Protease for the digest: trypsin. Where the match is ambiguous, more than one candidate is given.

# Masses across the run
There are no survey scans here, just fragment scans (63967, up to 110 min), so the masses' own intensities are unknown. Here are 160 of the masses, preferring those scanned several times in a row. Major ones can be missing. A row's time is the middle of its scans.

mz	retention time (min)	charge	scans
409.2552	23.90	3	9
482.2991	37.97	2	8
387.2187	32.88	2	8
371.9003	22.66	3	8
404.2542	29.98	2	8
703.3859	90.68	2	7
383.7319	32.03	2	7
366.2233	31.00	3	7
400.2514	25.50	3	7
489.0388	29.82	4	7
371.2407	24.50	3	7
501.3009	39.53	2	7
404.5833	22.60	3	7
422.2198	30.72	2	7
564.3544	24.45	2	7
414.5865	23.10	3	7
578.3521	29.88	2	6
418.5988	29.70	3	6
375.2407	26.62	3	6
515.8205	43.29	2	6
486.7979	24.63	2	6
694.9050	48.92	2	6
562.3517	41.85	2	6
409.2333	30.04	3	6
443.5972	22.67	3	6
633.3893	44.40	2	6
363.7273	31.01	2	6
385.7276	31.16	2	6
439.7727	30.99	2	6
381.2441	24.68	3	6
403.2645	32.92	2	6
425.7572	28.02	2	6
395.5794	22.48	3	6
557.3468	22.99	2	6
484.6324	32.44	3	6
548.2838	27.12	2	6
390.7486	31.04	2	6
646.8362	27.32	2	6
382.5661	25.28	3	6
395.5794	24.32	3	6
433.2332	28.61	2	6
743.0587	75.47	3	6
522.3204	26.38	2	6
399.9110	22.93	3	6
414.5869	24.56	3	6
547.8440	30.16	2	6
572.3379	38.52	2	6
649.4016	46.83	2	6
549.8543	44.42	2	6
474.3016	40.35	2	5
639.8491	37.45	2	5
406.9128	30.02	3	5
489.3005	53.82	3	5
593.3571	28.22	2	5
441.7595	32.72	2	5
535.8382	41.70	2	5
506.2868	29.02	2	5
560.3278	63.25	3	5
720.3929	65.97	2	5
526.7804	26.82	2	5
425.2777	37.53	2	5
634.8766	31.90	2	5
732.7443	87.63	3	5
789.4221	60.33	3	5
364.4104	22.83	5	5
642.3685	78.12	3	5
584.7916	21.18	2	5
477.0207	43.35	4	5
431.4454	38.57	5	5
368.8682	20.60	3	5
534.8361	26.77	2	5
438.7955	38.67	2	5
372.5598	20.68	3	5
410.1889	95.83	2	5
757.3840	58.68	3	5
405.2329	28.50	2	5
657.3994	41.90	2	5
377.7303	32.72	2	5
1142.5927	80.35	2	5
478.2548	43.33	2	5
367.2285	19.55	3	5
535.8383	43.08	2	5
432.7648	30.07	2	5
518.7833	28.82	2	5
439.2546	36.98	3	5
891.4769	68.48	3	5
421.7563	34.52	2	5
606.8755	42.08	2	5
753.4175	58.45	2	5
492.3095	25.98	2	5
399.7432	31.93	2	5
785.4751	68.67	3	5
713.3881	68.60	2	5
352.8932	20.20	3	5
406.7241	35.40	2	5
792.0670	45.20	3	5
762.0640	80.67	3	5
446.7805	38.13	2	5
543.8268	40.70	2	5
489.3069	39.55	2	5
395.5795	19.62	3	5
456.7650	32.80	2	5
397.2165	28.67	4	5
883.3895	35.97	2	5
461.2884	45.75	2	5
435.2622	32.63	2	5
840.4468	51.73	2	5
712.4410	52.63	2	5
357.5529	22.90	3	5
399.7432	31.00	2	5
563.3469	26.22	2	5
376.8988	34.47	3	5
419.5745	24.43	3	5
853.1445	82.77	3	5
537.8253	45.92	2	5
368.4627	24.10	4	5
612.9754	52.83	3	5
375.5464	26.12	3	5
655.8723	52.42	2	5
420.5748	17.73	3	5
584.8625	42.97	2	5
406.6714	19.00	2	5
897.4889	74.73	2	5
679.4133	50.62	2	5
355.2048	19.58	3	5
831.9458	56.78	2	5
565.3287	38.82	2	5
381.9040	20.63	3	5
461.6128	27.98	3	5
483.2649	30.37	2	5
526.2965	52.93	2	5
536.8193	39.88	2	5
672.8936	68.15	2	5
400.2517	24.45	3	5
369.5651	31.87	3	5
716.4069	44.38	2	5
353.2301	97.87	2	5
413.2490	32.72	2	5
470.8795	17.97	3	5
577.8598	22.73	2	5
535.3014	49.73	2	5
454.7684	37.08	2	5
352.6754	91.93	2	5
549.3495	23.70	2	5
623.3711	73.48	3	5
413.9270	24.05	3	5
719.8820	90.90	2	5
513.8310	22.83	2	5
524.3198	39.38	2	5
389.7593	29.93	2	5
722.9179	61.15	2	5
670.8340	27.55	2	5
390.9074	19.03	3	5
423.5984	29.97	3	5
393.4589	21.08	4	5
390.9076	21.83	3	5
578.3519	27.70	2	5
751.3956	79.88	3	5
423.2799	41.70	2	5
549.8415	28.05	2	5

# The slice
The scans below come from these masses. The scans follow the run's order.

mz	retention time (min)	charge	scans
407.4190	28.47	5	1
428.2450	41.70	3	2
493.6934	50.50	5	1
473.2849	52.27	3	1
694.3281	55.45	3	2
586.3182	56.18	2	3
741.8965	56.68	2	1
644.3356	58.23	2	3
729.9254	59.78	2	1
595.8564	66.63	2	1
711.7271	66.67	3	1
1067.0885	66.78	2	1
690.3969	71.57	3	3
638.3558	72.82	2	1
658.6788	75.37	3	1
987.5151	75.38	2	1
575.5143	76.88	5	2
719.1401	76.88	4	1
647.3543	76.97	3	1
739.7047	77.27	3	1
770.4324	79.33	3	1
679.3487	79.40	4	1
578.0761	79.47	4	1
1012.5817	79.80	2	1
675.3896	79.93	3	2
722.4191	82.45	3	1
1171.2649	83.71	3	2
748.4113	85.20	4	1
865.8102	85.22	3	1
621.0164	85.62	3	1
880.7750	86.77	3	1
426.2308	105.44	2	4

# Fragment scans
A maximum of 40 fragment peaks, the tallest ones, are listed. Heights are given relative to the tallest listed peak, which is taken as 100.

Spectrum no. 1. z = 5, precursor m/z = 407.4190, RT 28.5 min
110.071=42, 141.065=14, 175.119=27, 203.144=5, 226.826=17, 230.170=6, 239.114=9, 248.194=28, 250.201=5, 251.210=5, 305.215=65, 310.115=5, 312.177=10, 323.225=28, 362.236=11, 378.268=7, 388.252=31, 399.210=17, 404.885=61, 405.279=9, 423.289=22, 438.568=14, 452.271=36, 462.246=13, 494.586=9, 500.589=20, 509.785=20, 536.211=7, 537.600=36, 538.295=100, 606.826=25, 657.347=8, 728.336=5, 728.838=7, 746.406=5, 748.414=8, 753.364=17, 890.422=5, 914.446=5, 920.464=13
What each peak is: no assignments
Best hit: none found

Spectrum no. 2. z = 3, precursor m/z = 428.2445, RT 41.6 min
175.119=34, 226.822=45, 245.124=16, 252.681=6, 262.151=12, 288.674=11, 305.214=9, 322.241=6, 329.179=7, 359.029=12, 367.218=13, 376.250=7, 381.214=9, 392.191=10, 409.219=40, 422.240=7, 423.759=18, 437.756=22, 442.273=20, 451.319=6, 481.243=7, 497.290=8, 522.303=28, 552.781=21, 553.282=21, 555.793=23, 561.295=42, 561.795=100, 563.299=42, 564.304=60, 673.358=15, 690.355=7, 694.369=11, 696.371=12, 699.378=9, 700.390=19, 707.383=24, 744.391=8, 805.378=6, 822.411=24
What each peak is: {"y1": 175.119, "y2": 262.151, "y3": 409.219, "y4": 522.303, "y6": 707.383, "y7": 822.411, "b2++": 288.674, "b4++": 381.214, "b5++": 437.756, "y2-NH3": 245.124, "y3-NH3": 392.191, "y6-NH3": 690.355, "y7-NH3": 805.378, "b3-NH3": 673.358, "b4-NH3": 744.391, "p-H2O+++": 422.240, "intact tag": 305.214}
Best hit: [+304.2071]-RDNALFSR
Confidence: 0.99

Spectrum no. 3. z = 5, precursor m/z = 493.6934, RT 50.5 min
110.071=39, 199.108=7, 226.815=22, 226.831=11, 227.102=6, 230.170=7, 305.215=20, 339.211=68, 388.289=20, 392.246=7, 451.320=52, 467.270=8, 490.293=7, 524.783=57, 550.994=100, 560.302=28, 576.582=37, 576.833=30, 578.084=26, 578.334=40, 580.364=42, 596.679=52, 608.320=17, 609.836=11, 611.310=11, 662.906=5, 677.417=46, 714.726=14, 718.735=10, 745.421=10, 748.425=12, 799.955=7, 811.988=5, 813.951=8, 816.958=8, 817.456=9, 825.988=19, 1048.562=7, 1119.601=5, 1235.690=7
What each peak is: {"y1": 451.320, "y2": 580.364, "y3": 677.417, "y3++": 339.211, "b5++": 467.270, "b6": 1048.562, "b6++": 524.783, "b7": 1119.601, "b7++": 560.302, "b8++": 609.836, "b9++": 825.988, "b9+++": 550.994, "b10+++": 596.679, "p-NH3^5": 490.293, "internal PE-CO": 199.108, "internal PE": 227.102, "imm. H": 110.071, "intact tag": 305.215}
Best hit: [+304.2071]-RETLEDAVK[+304.2071]HPEK[+304.2071]
Confidence: 0.99

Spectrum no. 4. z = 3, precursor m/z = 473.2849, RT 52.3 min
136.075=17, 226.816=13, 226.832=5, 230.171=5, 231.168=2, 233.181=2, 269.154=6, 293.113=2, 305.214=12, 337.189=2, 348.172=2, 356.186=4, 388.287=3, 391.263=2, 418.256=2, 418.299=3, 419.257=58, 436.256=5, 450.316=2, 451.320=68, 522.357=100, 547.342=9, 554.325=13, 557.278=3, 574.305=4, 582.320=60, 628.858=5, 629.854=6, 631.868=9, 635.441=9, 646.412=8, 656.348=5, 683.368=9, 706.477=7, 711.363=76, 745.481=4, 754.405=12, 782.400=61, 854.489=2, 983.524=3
What each peak is: {"y1": 451.320, "y2": 522.357, "y3": 635.441, "y4": 706.477, "b1": 419.257, "b2": 582.320, "b3": 711.363, "b4": 782.400, "a1": 391.263, "a2": 554.325, "a3": 683.368, "a4": 754.405, "internal YE": 293.113, "imm. Y": 136.075, "intact tag": 305.214}
Best hit: [+304.2071]-NYEAIAK[+304.2071] with an M+1 precursor
Confidence: 0.90

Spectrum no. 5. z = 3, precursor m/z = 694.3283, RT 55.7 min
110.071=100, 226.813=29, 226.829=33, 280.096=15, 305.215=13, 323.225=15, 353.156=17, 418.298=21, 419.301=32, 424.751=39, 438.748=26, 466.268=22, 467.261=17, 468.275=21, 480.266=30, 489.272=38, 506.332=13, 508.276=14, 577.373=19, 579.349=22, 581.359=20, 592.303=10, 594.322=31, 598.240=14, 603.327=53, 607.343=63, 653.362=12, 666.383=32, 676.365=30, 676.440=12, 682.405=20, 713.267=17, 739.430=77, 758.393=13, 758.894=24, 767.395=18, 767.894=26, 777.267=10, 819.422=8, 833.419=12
What each peak is: {"y2": 280.096, "y7": 777.267, "b1": 468.275, "b2": 581.359, "b3": 682.405, "b4": 739.430, "b5++": 438.748, "b6++": 489.272, "b8++": 603.327, "b12++": 767.395, "y3-CH4SO": 353.156, "y6-CH4SO": 598.240, "y7-CH4SO": 713.267, "b6-H2O++": 480.266, "b8-H2O++": 594.322, "b12-H2O++": 758.393, "imm. H": 110.071, "intact tag": 305.215, "b12-H2O++ iso1": 758.894, "b12++ iso1": 767.894}
Best hit: [+304.2071]-YITGHTLDVN[+0.9840]GGMHM[+15.9949]N
Confidence: 0.85
Lower-ranked matches: [+304.2071]-YITGHTLDVN[+0.9840]GGM[+15.9949]HMN (0.05)
The doubt is over which residue is modified.

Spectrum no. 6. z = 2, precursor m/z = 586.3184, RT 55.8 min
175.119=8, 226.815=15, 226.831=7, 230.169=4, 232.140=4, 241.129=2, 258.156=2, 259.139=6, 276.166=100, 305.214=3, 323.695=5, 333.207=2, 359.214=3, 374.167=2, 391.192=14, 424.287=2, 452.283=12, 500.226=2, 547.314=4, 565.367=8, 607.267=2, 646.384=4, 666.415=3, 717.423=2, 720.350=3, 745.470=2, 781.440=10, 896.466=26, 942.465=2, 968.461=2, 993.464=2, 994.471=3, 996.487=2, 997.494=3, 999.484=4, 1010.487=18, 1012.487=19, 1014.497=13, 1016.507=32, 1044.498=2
What each peak is: {"y1": 175.119, "y2": 276.166, "y3": 391.192, "y5": 607.267, "y6": 720.350, "b1": 452.283, "b2": 565.367, "b3": 666.415, "b4": 781.440, "b5": 896.466, "y2-H2O": 258.156, "y2-NH3": 259.139, "y3-NH3": 374.167, "a1": 424.287, "intact tag": 305.214}
Best hit: [+304.2071]-FLTDDTR
Confidence: 0.99

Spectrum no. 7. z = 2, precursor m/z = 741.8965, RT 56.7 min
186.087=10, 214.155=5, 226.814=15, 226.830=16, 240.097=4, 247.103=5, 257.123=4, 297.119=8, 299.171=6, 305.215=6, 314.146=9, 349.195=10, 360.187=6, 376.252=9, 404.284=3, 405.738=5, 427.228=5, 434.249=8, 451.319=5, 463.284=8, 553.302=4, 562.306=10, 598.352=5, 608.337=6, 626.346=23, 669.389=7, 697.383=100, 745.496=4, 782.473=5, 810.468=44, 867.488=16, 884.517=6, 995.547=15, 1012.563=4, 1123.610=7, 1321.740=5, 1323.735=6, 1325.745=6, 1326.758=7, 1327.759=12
What each peak is: {"y3": 247.103, "y4": 360.187, "b1": 376.252, "b2": 463.284, "b3": 626.346, "b4": 697.383, "b5": 810.468, "b6": 867.488, "b7": 995.547, "b8": 1123.610, "b3-H2O": 608.337, "a3": 598.352, "a4": 669.389, "a5": 782.473, "internal GQ": 186.087, "internal QQ": 257.123, "internal IGQ": 299.171, "internal GQQ": 314.146, "internal IGQQ": 427.228, "intact tag": 305.215}
Best hit: [+304.2071]-ASYAIGQQIGGN
Confidence: 0.99

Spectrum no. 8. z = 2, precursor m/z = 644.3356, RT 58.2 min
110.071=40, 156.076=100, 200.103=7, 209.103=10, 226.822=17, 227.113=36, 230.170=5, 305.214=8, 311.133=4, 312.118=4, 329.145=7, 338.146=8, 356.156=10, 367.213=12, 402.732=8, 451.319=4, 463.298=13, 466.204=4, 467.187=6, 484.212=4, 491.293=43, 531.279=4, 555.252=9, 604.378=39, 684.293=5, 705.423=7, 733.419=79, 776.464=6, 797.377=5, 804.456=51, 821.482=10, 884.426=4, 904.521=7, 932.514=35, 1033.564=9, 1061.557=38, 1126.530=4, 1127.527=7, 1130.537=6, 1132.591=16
What each peak is: {"y1": 156.076, "y2": 227.113, "y3": 356.156, "y4": 484.212, "y5": 555.252, "y6": 684.293, "y7": 797.377, "b1": 491.293, "b2": 604.378, "b3": 733.419, "b4": 804.456, "b5": 932.514, "b6": 1061.557, "b7": 1132.591, "y2-H2O": 209.103, "y3-H2O": 338.146, "y4-H2O": 466.204, "y4-NH3": 467.187, "a1": 463.298, "a3": 705.423, "a4": 776.464, "a5": 904.521, "a6": 1033.564, "internal AQ": 200.103, "internal EAQ-H2O": 311.133, "internal EAQ": 329.145, "imm. H": 110.071, "intact tag": 305.214}
Best hit: [+304.2071]-WLEAQEAH
Confidence: 0.99

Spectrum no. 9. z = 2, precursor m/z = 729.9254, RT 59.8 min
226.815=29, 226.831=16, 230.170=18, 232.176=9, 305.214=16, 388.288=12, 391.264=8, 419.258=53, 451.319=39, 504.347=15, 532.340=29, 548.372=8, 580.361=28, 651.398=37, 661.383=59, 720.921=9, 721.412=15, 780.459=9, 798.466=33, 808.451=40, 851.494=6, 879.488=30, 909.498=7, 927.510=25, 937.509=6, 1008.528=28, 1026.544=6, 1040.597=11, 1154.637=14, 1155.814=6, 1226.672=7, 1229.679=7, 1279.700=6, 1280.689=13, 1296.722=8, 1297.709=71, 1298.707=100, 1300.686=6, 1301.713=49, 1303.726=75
What each peak is: {"y1": 451.319, "y2": 580.361, "y3": 651.398, "y4": 798.466, "y5": 927.510, "y6": 1040.597, "b1": 419.258, "b2": 532.340, "b3": 661.383, "b4": 808.451, "b5": 879.488, "b6": 1008.528, "y4-H2O": 780.459, "y5-H2O": 909.498, "a1": 391.264, "a2": 504.347, "a5": 851.494, "p-H2O++": 720.921, "p-NH3++": 721.412, "intact tag": 305.214}
Best hit: [+304.2071]-NIEFAEK[+304.2071]
Confidence: 0.99

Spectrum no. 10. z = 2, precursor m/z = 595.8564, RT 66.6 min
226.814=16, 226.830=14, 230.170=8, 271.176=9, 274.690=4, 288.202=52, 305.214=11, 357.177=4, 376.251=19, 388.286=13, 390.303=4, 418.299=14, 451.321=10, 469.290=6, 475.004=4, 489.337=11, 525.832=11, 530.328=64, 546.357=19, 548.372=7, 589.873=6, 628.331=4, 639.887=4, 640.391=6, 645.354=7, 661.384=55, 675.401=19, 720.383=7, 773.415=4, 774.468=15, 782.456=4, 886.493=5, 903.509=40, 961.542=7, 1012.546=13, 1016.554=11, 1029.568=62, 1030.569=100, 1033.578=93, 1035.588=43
What each peak is: {"y2": 288.202, "y4": 530.328, "y5": 645.354, "y6": 773.415, "b1": 418.299, "b2": 546.357, "b3": 661.384, "b4": 774.468, "b5": 903.509, "y2-NH3": 271.176, "y5-NH3": 628.331, "a1": 390.303, "internal QDL": 357.177, "intact tag": 305.214}
Best hit: [+304.2071]-LQDLELR
Confidence: 0.80

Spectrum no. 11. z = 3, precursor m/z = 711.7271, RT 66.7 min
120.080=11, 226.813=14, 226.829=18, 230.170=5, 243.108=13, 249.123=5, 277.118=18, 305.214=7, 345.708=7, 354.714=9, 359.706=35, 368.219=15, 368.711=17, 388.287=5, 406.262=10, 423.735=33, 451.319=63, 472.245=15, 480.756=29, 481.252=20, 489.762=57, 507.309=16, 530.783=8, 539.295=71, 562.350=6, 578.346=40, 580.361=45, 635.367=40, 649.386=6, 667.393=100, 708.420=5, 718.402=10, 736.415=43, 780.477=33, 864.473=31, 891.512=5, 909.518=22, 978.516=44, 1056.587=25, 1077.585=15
What each peak is: {"y1": 451.319, "y2": 580.361, "y3": 667.393, "y4": 780.477, "y5": 909.518, "y6": 1056.587, "b1": 406.262, "b2": 507.309, "b3": 578.346, "b4": 635.367, "b5": 736.415, "b6": 864.473, "b7": 978.516, "b8": 1077.585, "y2-H2O": 562.350, "y3-H2O": 649.386, "y5-H2O": 891.512, "b5-H2O": 718.402, "a5": 708.420, "internal QN": 243.108, "internal FE-CO": 249.123, "internal FE": 277.118, "imm. F": 120.080, "intact tag": 305.214}
Best hit: [+304.2071]-TTAGTQNVFEISEK[+304.2071]
Confidence: 0.99

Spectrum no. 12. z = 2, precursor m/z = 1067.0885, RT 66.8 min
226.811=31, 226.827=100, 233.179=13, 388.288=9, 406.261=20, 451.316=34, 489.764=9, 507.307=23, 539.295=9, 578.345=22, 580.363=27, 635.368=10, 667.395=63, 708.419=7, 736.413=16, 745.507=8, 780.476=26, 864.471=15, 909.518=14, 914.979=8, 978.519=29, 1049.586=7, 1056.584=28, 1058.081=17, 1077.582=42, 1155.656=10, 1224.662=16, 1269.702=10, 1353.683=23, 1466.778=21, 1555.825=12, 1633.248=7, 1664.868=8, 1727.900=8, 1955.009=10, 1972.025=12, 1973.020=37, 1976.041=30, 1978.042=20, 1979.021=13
The same neutral mass as scan 11, at another charge and at about the same time. Shared peaks include scan 11's b7, b8, y1, y2, y3, y4, y5 and y6.
What each peak is: {"y1": 451.316, "y2": 580.363, "y3": 667.395, "y4": 780.476, "y5": 909.518, "y6": 1056.584, "y7": 1155.656, "y8": 1269.702, "y11": 1555.825, "y13": 1727.900, "b1": 406.261, "b2": 507.307, "b3": 578.345, "b4": 635.368, "b5": 736.413, "b6": 864.471, "b7": 978.519, "b8": 1077.582, "b9": 1224.662, "b10": 1353.683, "b11": 1466.778, "a5": 708.419, "a8": 1049.586, "p-H2O++": 1058.081}
Best hit: [+304.2071]-TTAGTQNVFEISEK[+304.2071]
Confidence: 0.99

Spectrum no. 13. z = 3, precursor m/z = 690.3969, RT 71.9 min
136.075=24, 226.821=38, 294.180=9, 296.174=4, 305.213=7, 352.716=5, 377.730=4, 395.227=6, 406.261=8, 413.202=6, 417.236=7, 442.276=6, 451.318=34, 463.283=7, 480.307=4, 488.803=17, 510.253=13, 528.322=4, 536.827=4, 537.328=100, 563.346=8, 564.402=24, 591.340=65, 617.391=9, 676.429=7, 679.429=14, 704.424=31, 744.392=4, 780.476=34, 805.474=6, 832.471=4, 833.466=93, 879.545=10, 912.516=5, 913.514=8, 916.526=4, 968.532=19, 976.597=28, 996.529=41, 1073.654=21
What each peak is: {"y1": 451.318, "y2": 564.402, "y3": 679.429, "y4": 780.476, "y5": 879.545, "y6": 976.597, "y6++": 488.803, "y7": 1073.654, "y7++": 537.328, "y12++": 832.471, "b1": 406.261, "b2": 463.283, "b3": 591.340, "b4": 704.424, "b5": 833.466, "b6": 996.529, "y7-H2O++": 528.322, "a3": 563.346, "a4": 676.429, "a5": 805.474, "a6": 968.532, "internal PPV": 294.180, "internal PPVT": 395.227, "internal PVTD": 413.202, "internal PPVTD": 510.253, "imm. Y": 136.075, "intact tag": 305.213}
Best hit: [+304.2071]-TGQIEYPPVTDLK[+304.2071]
Confidence: 0.99

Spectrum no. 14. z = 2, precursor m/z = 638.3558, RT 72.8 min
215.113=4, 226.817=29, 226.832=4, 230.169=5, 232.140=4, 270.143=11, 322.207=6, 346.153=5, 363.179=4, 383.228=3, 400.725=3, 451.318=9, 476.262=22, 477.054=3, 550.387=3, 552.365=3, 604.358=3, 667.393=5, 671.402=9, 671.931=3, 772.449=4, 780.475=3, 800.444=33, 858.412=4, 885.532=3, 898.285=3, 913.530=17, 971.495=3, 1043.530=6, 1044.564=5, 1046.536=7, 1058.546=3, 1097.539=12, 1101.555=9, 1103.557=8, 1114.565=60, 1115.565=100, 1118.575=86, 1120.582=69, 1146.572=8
What each peak is: {"y2": 232.140, "y3": 363.179, "y4": 476.262, "y8": 858.412, "b4": 671.402, "b5": 800.444, "b6": 913.530, "b7": 1044.564, "y2-NH3": 215.113, "y3-NH3": 346.153, "a5": 772.449, "a6": 885.532}
Best hit: [+304.2071]-LN[-17.0265]GVELMGR
Confidence: 0.70

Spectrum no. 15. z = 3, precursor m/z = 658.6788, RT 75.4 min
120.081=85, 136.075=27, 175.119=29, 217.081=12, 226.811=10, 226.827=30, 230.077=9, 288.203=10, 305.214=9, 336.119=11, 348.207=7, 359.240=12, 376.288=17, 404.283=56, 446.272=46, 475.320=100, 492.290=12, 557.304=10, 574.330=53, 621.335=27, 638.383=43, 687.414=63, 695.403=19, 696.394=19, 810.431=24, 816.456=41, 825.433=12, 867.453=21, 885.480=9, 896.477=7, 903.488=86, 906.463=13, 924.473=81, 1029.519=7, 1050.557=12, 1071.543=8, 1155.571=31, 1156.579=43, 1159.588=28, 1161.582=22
What each peak is: {"y1": 175.119, "y2": 288.203, "y3": 359.240, "y4": 446.272, "y5": 574.330, "y6": 687.414, "y7": 816.456, "y8": 903.488, "y9": 1050.557, "b1": 404.283, "b2": 475.320, "b3": 638.383, "b4": 695.403, "b5": 810.431, "b6": 867.453, "b7": 924.473, "b8": 1071.543, "y5-NH3": 557.304, "y8-H2O": 885.480, "b7-H2O": 906.463, "a1": 376.288, "a7": 896.477, "internal SE": 217.081, "internal GDG": 230.077, "internal YGD": 336.119, "imm. F": 120.081, "imm. Y": 136.075, "intact tag": 305.214}
Best hit: [+304.2071]-VAYGDGGFSELQSAIR
Confidence: 0.99
Further peaks fit a co-eluting peptide: [+304.2071]-YLDEFGIR/2 at m/z 658.86, with y4 492.290, y5 621.335, b4 825.433, b6 1029.519

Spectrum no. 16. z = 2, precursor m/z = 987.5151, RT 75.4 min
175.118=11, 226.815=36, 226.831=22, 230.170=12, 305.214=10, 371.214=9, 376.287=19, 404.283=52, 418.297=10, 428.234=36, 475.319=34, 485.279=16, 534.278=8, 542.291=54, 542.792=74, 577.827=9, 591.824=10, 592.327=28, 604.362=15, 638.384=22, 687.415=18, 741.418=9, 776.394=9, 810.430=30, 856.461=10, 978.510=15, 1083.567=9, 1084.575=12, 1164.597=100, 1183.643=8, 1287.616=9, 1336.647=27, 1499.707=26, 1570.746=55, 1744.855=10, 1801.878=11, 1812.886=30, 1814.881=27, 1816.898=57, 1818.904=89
Same neutral mass as scan 15, in a different charge state and at about the same time. Recurring here: that scan's b1, b2, b3, b5, y1 and y6.
What each peak is: {"y1": 175.118, "y6": 687.415, "y11": 1164.597, "y13": 1336.647, "y14": 1499.707, "y15": 1570.746, "b1": 404.283, "b2": 475.319, "b3": 638.384, "b5": 810.430, "b10": 1287.616, "a1": 376.287, "p-H2O++": 978.510, "intact tag": 305.214}
Best hit: [+304.2071]-VAYGDGGFSELQSAIR
Confidence: 0.90

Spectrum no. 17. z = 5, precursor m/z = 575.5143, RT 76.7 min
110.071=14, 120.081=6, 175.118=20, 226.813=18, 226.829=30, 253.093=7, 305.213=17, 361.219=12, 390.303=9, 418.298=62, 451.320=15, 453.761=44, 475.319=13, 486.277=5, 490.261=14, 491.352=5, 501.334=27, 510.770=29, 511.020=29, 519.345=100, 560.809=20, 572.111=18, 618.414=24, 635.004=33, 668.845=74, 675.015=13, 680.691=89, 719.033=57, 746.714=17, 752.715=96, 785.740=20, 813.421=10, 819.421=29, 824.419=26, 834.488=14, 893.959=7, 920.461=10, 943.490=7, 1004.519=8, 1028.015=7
What each peak is: {"y1": 175.118, "y3": 361.219, "y4": 490.261, "y7++": 453.761, "y9++": 560.809, "y11++": 668.845, "y14++": 824.419, "y16+++": 635.004, "y17+++": 680.691, "y18+++": 719.033, "y19+++": 752.715, "y20+++": 785.740, "y21+++": 819.421, "b1": 418.298, "b2": 519.345, "b3": 618.414, "b5": 834.488, "b6++": 486.277, "y8-NH3": 1004.519, "y15-NH3++": 893.959, "y16-NH3++": 943.490, "b2-H2O": 501.334, "a1": 390.303, "a2": 491.352, "p-NH3^5": 572.111, "internal DH": 253.093, "imm. H": 110.071, "imm. F": 120.081, "intact tag": 305.213}
Best hit: [+304.2071]-LTVTDHVRPVDSEVDRFIESVR
Confidence: 0.99

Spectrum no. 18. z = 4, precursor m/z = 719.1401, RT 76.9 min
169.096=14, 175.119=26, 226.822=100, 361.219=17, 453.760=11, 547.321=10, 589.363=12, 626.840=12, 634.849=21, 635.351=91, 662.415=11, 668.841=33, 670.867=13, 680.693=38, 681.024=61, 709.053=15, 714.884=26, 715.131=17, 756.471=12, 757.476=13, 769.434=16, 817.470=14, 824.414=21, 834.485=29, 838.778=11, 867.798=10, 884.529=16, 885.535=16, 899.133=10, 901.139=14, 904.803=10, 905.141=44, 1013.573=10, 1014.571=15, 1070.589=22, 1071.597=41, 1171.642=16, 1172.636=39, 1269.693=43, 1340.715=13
Same neutral mass as scan 17, in a different charge state and at about the same time. The peaks in common include scan 17's b5, y1, y3, y7++, y11++, y14++ and y17+++.
What each peak is: {"y1": 175.119, "y3": 361.219, "y7++": 453.760, "y11++": 668.841, "y14++": 824.414, "y17+++": 680.693, "b5": 834.485, "b11++": 769.434, "p-NH3++++": 714.884, "y17+++ iso1": 681.024, "p-NH3++++ iso1": 715.131}
Best hit: [+304.2071]-LTVTDHVRPVDSEVDRFIESVR
Confidence: 0.90

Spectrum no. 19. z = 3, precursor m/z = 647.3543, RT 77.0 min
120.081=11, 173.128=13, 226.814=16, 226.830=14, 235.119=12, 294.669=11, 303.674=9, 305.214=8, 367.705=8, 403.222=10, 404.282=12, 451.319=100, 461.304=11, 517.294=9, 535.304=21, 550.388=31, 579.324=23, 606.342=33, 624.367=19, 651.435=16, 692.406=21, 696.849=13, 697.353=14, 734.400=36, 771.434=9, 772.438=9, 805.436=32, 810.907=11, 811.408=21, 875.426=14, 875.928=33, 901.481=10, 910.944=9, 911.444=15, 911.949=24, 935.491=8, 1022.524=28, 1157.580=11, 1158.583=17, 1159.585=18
What each peak is: {"y5": 579.324, "y6": 692.406, "y8": 935.491, "y9": 1022.524, "b2": 535.304, "b3": 606.342, "b4": 734.400, "b5": 805.436, "b2-H2O": 517.294, "imm. F": 120.081, "intact tag": 305.214}
Best hit: [+304.2071]-ETAQAISNELGFTVR
Confidence: 0.99
Further peaks fit a co-eluting peptide: [+304.2071]-VGYFEQEPHLDEALTVK[+304.2071]/4 at m/z 646.60, with y1 451.319, b2 461.304, y2 550.388, b3 624.367, y3 651.435, b4 771.434, b7 1157.580

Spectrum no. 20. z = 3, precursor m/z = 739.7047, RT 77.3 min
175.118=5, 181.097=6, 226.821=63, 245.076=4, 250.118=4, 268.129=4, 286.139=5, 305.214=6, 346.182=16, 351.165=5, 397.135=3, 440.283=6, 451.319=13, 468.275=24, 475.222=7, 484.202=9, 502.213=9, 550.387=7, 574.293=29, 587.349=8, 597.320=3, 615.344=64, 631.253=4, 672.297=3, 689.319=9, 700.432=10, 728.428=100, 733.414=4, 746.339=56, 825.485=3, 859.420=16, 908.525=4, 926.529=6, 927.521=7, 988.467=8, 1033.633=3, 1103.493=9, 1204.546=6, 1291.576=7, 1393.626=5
What each peak is: {"y1": 175.118, "y3": 346.182, "y4": 475.222, "y5": 574.293, "y6": 689.319, "y7": 746.339, "y8": 859.420, "y9": 988.467, "y10": 1103.493, "y11": 1204.546, "y12": 1291.576, "b1": 468.275, "b2": 615.344, "b3": 728.428, "b4": 825.485, "b5": 926.529, "y6-NH3": 672.297, "b5-H2O": 908.525, "a1": 440.283, "a2": 587.349, "a3": 700.432, "internal DE": 245.076, "internal PTS-H2O": 268.129, "internal PTS": 286.139, "internal PTSTD": 502.213, "internal PTSTDE": 631.253, "intact tag": 305.214}
Best hit: [+304.2071]-YFLPTSTDELGDVEGNR
Confidence: 0.99

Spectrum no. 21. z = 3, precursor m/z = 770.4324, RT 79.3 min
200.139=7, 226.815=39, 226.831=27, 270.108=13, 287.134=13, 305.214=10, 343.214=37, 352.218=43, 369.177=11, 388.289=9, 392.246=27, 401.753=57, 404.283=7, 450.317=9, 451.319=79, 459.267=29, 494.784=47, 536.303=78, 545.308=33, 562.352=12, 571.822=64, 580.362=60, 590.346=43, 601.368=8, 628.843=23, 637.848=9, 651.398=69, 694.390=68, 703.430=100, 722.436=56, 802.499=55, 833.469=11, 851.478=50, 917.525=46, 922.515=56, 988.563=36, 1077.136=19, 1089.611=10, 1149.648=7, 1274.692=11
What each peak is: {"y1": 451.319, "y2": 580.362, "y3": 651.398, "y4": 722.436, "y5": 851.478, "y6": 922.515, "y8": 1149.648, "b1": 392.246, "b3": 590.346, "b4": 703.430, "b5": 802.499, "b6": 917.525, "b7": 988.563, "b8": 1089.611, "b10": 1274.692, "y5-H2O": 833.469, "a3": 562.352, "internal TAN": 287.134, "intact tag": 305.214}
Best hit: [+304.2071]-SPTIVDATANLAEAAEK[+304.2071]
Confidence: 0.99

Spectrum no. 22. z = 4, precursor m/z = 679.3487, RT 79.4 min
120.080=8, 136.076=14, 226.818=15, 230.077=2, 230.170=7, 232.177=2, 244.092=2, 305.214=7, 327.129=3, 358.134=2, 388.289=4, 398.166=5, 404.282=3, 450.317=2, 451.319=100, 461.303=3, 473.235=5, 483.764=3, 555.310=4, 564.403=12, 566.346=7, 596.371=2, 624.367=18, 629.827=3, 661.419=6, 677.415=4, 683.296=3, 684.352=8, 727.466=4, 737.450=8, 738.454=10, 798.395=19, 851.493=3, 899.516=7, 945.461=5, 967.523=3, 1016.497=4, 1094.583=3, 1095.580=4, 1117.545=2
What each peak is: {"y1": 451.319, "y2": 564.403, "y3": 727.466, "y5": 899.516, "b2": 555.310, "b3": 684.352, "b4": 798.395, "b5": 945.461, "b6": 1016.497, "b7": 1117.545, "internal DN": 230.077, "internal EN": 244.092, "internal PDN": 327.129, "internal PDNA": 398.166, "imm. F": 120.080, "imm. Y": 136.076, "intact tag": 305.214}
Best hit: [+304.2071]-SYENFATSTPDNAIGDYLK[+304.2071]
Confidence: 0.99
Further peaks fit a co-eluting peptide: [+304.2071]-VGYINDQYVLNPTQDELK[+304.2071]/4 at m/z 680.12, with b2 461.303, b3 624.367, b4 737.450, b5 851.493, b7 1094.583

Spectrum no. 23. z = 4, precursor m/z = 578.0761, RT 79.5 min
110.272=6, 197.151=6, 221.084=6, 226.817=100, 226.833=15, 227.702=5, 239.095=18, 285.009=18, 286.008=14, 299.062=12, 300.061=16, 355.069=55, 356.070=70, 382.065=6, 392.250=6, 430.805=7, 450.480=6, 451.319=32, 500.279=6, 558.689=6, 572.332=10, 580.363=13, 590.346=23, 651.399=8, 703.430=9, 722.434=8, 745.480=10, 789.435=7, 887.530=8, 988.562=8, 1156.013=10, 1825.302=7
Same neutral mass as scan 21, in a different charge state and at about the same time. The peaks in common include that scan's b1, b3, b4, b7, y1, y2, y3 and y4.
What each peak is: {"y1": 451.319, "y2": 580.363, "y3": 651.399, "y4": 722.434, "b1": 392.250, "b3": 590.346, "b4": 703.430, "b7": 988.562, "b3-H2O": 572.332}
Best hit: [+304.2071]-SPTIVDATANLAEAAEK[+304.2071]
Confidence: 0.99

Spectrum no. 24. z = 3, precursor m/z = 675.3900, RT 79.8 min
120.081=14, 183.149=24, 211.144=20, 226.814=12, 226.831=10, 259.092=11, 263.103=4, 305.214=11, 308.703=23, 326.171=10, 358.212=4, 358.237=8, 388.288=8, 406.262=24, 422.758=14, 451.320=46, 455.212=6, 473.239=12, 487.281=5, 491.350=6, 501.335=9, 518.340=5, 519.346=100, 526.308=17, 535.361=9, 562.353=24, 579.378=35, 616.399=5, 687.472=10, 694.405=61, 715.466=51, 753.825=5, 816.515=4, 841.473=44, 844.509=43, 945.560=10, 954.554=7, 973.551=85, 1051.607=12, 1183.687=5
What each peak is: {"y1": 451.320, "y2": 579.378, "y3": 694.405, "y4": 841.473, "y5": 954.554, "y6": 1051.607, "y6++": 526.308, "b1": 406.262, "b2": 519.346, "b3": 616.399, "b4": 715.466, "b5": 844.509, "b6": 973.551, "b8": 1183.687, "y2-NH3": 562.353, "b2-H2O": 501.335, "a2": 491.350, "a4": 687.472, "a5": 816.515, "a6": 945.560, "internal LP-CO": 183.149, "internal LP": 211.144, "internal EE": 259.092, "internal FD": 263.103, "internal PVE": 326.171, "internal PLF": 358.212, "internal PVEE": 455.212, "internal PLFD": 473.239, "imm. F": 120.081, "intact tag": 305.214}
Best hit: [+304.2071]-TLPVEEPLFDQK[+304.2071]
Confidence: 0.99

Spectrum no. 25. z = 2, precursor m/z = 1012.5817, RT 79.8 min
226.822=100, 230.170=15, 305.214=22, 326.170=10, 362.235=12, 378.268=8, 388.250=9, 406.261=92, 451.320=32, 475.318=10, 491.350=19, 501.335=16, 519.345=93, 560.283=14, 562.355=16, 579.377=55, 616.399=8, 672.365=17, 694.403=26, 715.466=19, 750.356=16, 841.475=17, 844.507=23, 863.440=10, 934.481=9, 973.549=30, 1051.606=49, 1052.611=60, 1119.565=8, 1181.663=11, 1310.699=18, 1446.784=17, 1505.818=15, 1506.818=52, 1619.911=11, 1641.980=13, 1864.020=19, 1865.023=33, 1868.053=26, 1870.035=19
Same neutral mass as scan 24, in a different charge state and at about the same time. Recurring here: scan 24's b4, b5, b6, y1, y2, y3, y4 and y6.
What each peak is: {"y1": 451.320, "y2": 579.377, "y3": 694.403, "y4": 841.475, "y6": 1051.606, "y10": 1505.818, "b1": 406.261, "b2": 519.345, "b3": 616.399, "b4": 715.466, "b5": 844.507, "b6": 973.549, "y2-NH3": 562.355, "b2-H2O": 501.335, "a1": 378.268, "a2": 491.350, "internal PVE": 326.170, "intact tag": 305.214, "y6 iso1": 1052.611}
Best hit: [+304.2071]-TLPVEEPLFDQK[+304.2071]
Confidence: 0.99
Further peaks fit a co-eluting peptide: [+304.2071]-DSENIAQGIYPVEVLK[+304.2071]PETVAR/3 at m/z 1012.90, with y6 672.365, b4 750.356, b5 863.440, b6 934.481, b8 1119.565, y12 1641.980

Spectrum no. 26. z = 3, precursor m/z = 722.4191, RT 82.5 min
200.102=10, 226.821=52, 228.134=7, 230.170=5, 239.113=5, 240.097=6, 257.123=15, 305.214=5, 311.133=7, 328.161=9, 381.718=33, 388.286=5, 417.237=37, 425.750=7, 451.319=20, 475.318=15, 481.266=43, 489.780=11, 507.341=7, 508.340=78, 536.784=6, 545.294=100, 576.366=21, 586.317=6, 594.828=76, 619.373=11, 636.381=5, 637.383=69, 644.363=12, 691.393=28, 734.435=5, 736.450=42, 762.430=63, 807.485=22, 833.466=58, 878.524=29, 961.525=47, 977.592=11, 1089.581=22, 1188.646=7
What each peak is: {"y1": 451.319, "y2": 508.340, "y3": 637.383, "y4": 736.450, "y5": 807.485, "y6": 878.524, "y7": 977.592, "b2": 475.318, "b3": 576.366, "b4": 691.393, "b5": 762.430, "b6": 833.466, "b7": 961.525, "b8": 1089.581, "b9": 1188.646, "y3-H2O": 619.373, "a5": 734.435, "internal AQ": 200.102, "internal QV": 228.134, "internal QQ": 257.123, "internal AQQ": 328.161, "intact tag": 305.214}
Best hit: [+304.2071]-GLTDAAQQVVAAVEGK[+304.2071]
Confidence: 0.99

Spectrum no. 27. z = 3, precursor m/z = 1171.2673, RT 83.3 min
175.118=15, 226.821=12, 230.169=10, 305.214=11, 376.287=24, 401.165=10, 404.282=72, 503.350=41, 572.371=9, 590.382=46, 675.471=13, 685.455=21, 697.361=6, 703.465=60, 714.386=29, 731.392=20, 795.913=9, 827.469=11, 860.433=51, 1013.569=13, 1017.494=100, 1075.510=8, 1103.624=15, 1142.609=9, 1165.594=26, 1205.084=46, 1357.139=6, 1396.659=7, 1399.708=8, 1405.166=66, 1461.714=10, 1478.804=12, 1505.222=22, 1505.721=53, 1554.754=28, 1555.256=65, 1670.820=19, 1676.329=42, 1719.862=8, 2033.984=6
What each peak is: {"y1": 175.118, "y7": 714.386, "y8": 827.469, "y10": 1013.569, "y11": 1142.609, "y13++": 731.392, "y14++": 795.913, "y15": 1719.862, "y15++": 860.433, "y18": 2033.984, "y18++": 1017.494, "y21++": 1205.084, "y25++": 1405.166, "y26++": 1461.714, "y27++": 1505.222, "y28++": 1554.754, "b1": 404.282, "b2": 503.350, "b3": 590.382, "b4": 703.465, "b8": 1103.624, "b11": 1478.804, "b22++": 1399.708, "y7-NH3": 697.361, "y25-NH3++": 1396.659, "b3-H2O": 572.371, "b4-H2O": 685.455, "a1": 376.287, "a4": 675.471, "p-NH3+++": 1165.594, "internal PSTD": 401.165, "intact tag": 305.214, "y27++ iso1": 1505.721, "y28++ iso1": 1555.256}
Best hit: [+304.2071]-VVSLPSTDIFDAQDEEYRESVLPSNVAAR
Confidence: 0.99

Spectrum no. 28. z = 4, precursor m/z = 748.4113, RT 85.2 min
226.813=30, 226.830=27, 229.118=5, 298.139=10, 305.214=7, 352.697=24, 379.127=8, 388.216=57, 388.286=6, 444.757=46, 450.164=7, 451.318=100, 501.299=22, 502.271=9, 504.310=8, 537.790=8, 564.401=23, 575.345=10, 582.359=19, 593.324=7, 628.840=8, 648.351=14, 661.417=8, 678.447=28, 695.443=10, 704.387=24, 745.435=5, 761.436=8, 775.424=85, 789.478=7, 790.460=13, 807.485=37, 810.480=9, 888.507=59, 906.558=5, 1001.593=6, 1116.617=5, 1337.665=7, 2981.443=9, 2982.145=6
What each peak is: {"y1": 451.318, "y2": 582.359, "y3": 695.443, "b3": 648.351, "b4": 761.436, "b9++": 810.480, "internal LK[+304.2071]D": 661.417, "internal LK[+304.2071]DE": 790.460, "intact tag": 305.214}
Best hit: [+304.2071]-DLDLNQALK[+304.2071]DETAMELMK[+304.2071]
Confidence: 0.90

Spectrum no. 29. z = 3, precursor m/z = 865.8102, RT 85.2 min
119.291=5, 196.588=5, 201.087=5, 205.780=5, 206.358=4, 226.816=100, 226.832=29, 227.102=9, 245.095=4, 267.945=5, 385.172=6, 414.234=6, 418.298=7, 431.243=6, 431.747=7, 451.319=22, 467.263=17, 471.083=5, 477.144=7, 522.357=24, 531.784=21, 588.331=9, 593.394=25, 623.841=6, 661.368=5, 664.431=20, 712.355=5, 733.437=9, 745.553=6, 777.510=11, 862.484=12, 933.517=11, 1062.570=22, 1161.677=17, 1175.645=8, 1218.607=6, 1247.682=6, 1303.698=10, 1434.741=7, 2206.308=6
What each peak is: {"y1": 451.319, "y2": 522.357, "y3": 593.394, "y4": 664.431, "y5": 777.510, "y9": 1161.677, "b1": 418.298, "b4": 733.437, "b5": 862.484, "b6": 933.517, "b7": 1062.570, "b8": 1175.645, "b10": 1303.698, "b11": 1434.741, "internal EA": 201.087, "internal PE": 227.102, "internal PESA": 385.172}
Best hit: [+304.2071]-LVTDEAELAGMPESALAAAK[+304.2071]
Confidence: 0.99

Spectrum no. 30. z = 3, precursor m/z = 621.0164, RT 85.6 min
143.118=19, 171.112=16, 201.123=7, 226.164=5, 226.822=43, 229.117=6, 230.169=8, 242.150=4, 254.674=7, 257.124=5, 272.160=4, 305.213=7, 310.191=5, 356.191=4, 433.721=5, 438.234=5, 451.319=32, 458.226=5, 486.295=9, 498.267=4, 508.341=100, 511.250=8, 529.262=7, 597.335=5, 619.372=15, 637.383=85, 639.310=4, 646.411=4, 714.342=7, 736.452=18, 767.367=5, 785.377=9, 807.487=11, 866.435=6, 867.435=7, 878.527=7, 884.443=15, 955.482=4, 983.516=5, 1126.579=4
Against scan 26, this peptide measures about 304.21 Da lighter. Recurring here: scan 26's y1, y2, y3, y4, y5 and y6. Moved by the same mass: that scan's b2 to 171.112, b3 to 272.160, b5 to 458.226, b6 to 529.262, b8 to 785.377.
What each peak is: {"y1": 451.319, "y1++": 226.164, "y2": 508.341, "y2++": 254.674, "y3": 637.383, "y4": 736.452, "y5": 807.487, "y6": 878.527, "b2": 171.112, "b3": 272.160, "b5": 458.226, "b6": 529.262, "b8": 785.377, "b9": 884.443, "b10": 983.516, "y3-H2O": 619.372, "y3-H2O++": 310.191, "b6-H2O": 511.250, "b7-H2O": 639.310, "b8-H2O": 767.367, "b9-H2O": 866.435, "a2": 143.118, "internal VE-CO": 201.123, "internal VE": 229.117, "internal VAA": 242.150, "internal QQ": 257.124, "internal QQV": 356.191, "intact tag": 305.213}
Best hit: GLTDAAQQVVAAVEGK[+304.2071]
Confidence: 0.99

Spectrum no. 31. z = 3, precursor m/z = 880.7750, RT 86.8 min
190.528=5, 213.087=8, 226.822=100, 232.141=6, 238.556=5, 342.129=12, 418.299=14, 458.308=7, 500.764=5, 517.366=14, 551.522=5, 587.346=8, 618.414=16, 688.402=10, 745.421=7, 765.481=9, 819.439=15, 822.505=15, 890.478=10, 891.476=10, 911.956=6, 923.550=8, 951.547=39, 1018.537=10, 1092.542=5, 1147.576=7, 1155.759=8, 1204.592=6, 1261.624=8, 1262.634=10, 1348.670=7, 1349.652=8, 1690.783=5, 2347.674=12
What each peak is: {"y2": 232.141, "y4": 458.308, "y5": 587.346, "y6": 688.402, "y7": 819.439, "y8": 890.478, "y9": 1018.537, "y10": 1147.576, "y11": 1204.592, "y12": 1261.624, "b1": 418.299, "b2": 517.366, "b3": 618.414, "b4": 765.481, "b5": 822.505, "b6": 951.547, "y9-H2O++": 500.764, "a6": 923.550, "internal PD": 213.087, "internal EPD": 342.129, "y8 iso1": 891.476, "y12 iso1": 1262.634}
Best hit: [+304.2071]-LVTFGEPDESGGEQAMTELLGR
Confidence: 0.99

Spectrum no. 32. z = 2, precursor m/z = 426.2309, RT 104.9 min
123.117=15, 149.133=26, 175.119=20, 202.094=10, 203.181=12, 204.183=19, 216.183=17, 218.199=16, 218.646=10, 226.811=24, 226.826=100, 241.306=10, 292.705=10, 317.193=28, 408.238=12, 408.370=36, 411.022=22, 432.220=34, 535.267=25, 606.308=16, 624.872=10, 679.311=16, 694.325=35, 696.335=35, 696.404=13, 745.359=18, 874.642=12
What each peak is: no assignments
Best hit: unknown

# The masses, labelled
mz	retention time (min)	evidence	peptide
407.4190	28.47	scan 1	unlabelled
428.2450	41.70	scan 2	[+304.2071]-RDNALFSR
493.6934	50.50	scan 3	[+304.2071]-RETLEDAVK[+304.2071]HPEK[+304.2071]
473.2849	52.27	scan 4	[+304.2071]-NYEAIAK[+304.2071] with an M+1 precursor
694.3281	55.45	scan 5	[+304.2071]-YITGHTLDVN[+0.9840]GGMHM[+15.9949]N (site uncertain)
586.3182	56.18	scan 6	[+304.2071]-FLTDDTR
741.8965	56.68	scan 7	[+304.2071]-ASYAIGQQIGGN
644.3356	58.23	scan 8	[+304.2071]-WLEAQEAH
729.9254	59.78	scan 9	[+304.2071]-NIEFAEK[+304.2071]
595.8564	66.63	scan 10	[+304.2071]-LQDLELR (uncertain)
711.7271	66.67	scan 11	[+304.2071]-TTAGTQNVFEISEK[+304.2071]
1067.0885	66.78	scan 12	[+304.2071]-TTAGTQNVFEISEK[+304.2071]
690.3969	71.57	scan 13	[+304.2071]-TGQIEYPPVTDLK[+304.2071]
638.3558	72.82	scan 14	[+304.2071]-LN[-17.0265]GVELMGR (uncertain)
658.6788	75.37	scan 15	[+304.2071]-VAYGDGGFSELQSAIR
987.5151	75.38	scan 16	[+304.2071]-VAYGDGGFSELQSAIR
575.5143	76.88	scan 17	[+304.2071]-LTVTDHVRPVDSEVDRFIESVR
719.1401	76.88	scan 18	[+304.2071]-LTVTDHVRPVDSEVDRFIESVR
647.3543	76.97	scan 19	[+304.2071]-ETAQAISNELGFTVR
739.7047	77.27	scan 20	[+304.2071]-YFLPTSTDELGDVEGNR
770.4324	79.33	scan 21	[+304.2071]-SPTIVDATANLAEAAEK[+304.2071]
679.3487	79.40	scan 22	[+304.2071]-SYENFATSTPDNAIGDYLK[+304.2071]
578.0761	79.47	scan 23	[+304.2071]-SPTIVDATANLAEAAEK[+304.2071]
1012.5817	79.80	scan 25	[+304.2071]-TLPVEEPLFDQK[+304.2071]
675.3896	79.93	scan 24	[+304.2071]-TLPVEEPLFDQK[+304.2071]
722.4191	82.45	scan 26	[+304.2071]-GLTDAAQQVVAAVEGK[+304.2071]
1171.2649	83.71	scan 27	[+304.2071]-VVSLPSTDIFDAQDEEYRESVLPSNVAAR
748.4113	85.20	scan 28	[+304.2071]-DLDLNQALK[+304.2071]DETAMELMK[+304.2071]
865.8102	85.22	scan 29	[+304.2071]-LVTDEAELAGMPESALAAAK[+304.2071]
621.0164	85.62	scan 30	GLTDAAQQVVAAVEGK[+304.2071]
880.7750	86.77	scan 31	[+304.2071]-LVTFGEPDESGGEQAMTELLGR
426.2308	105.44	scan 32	unlabelled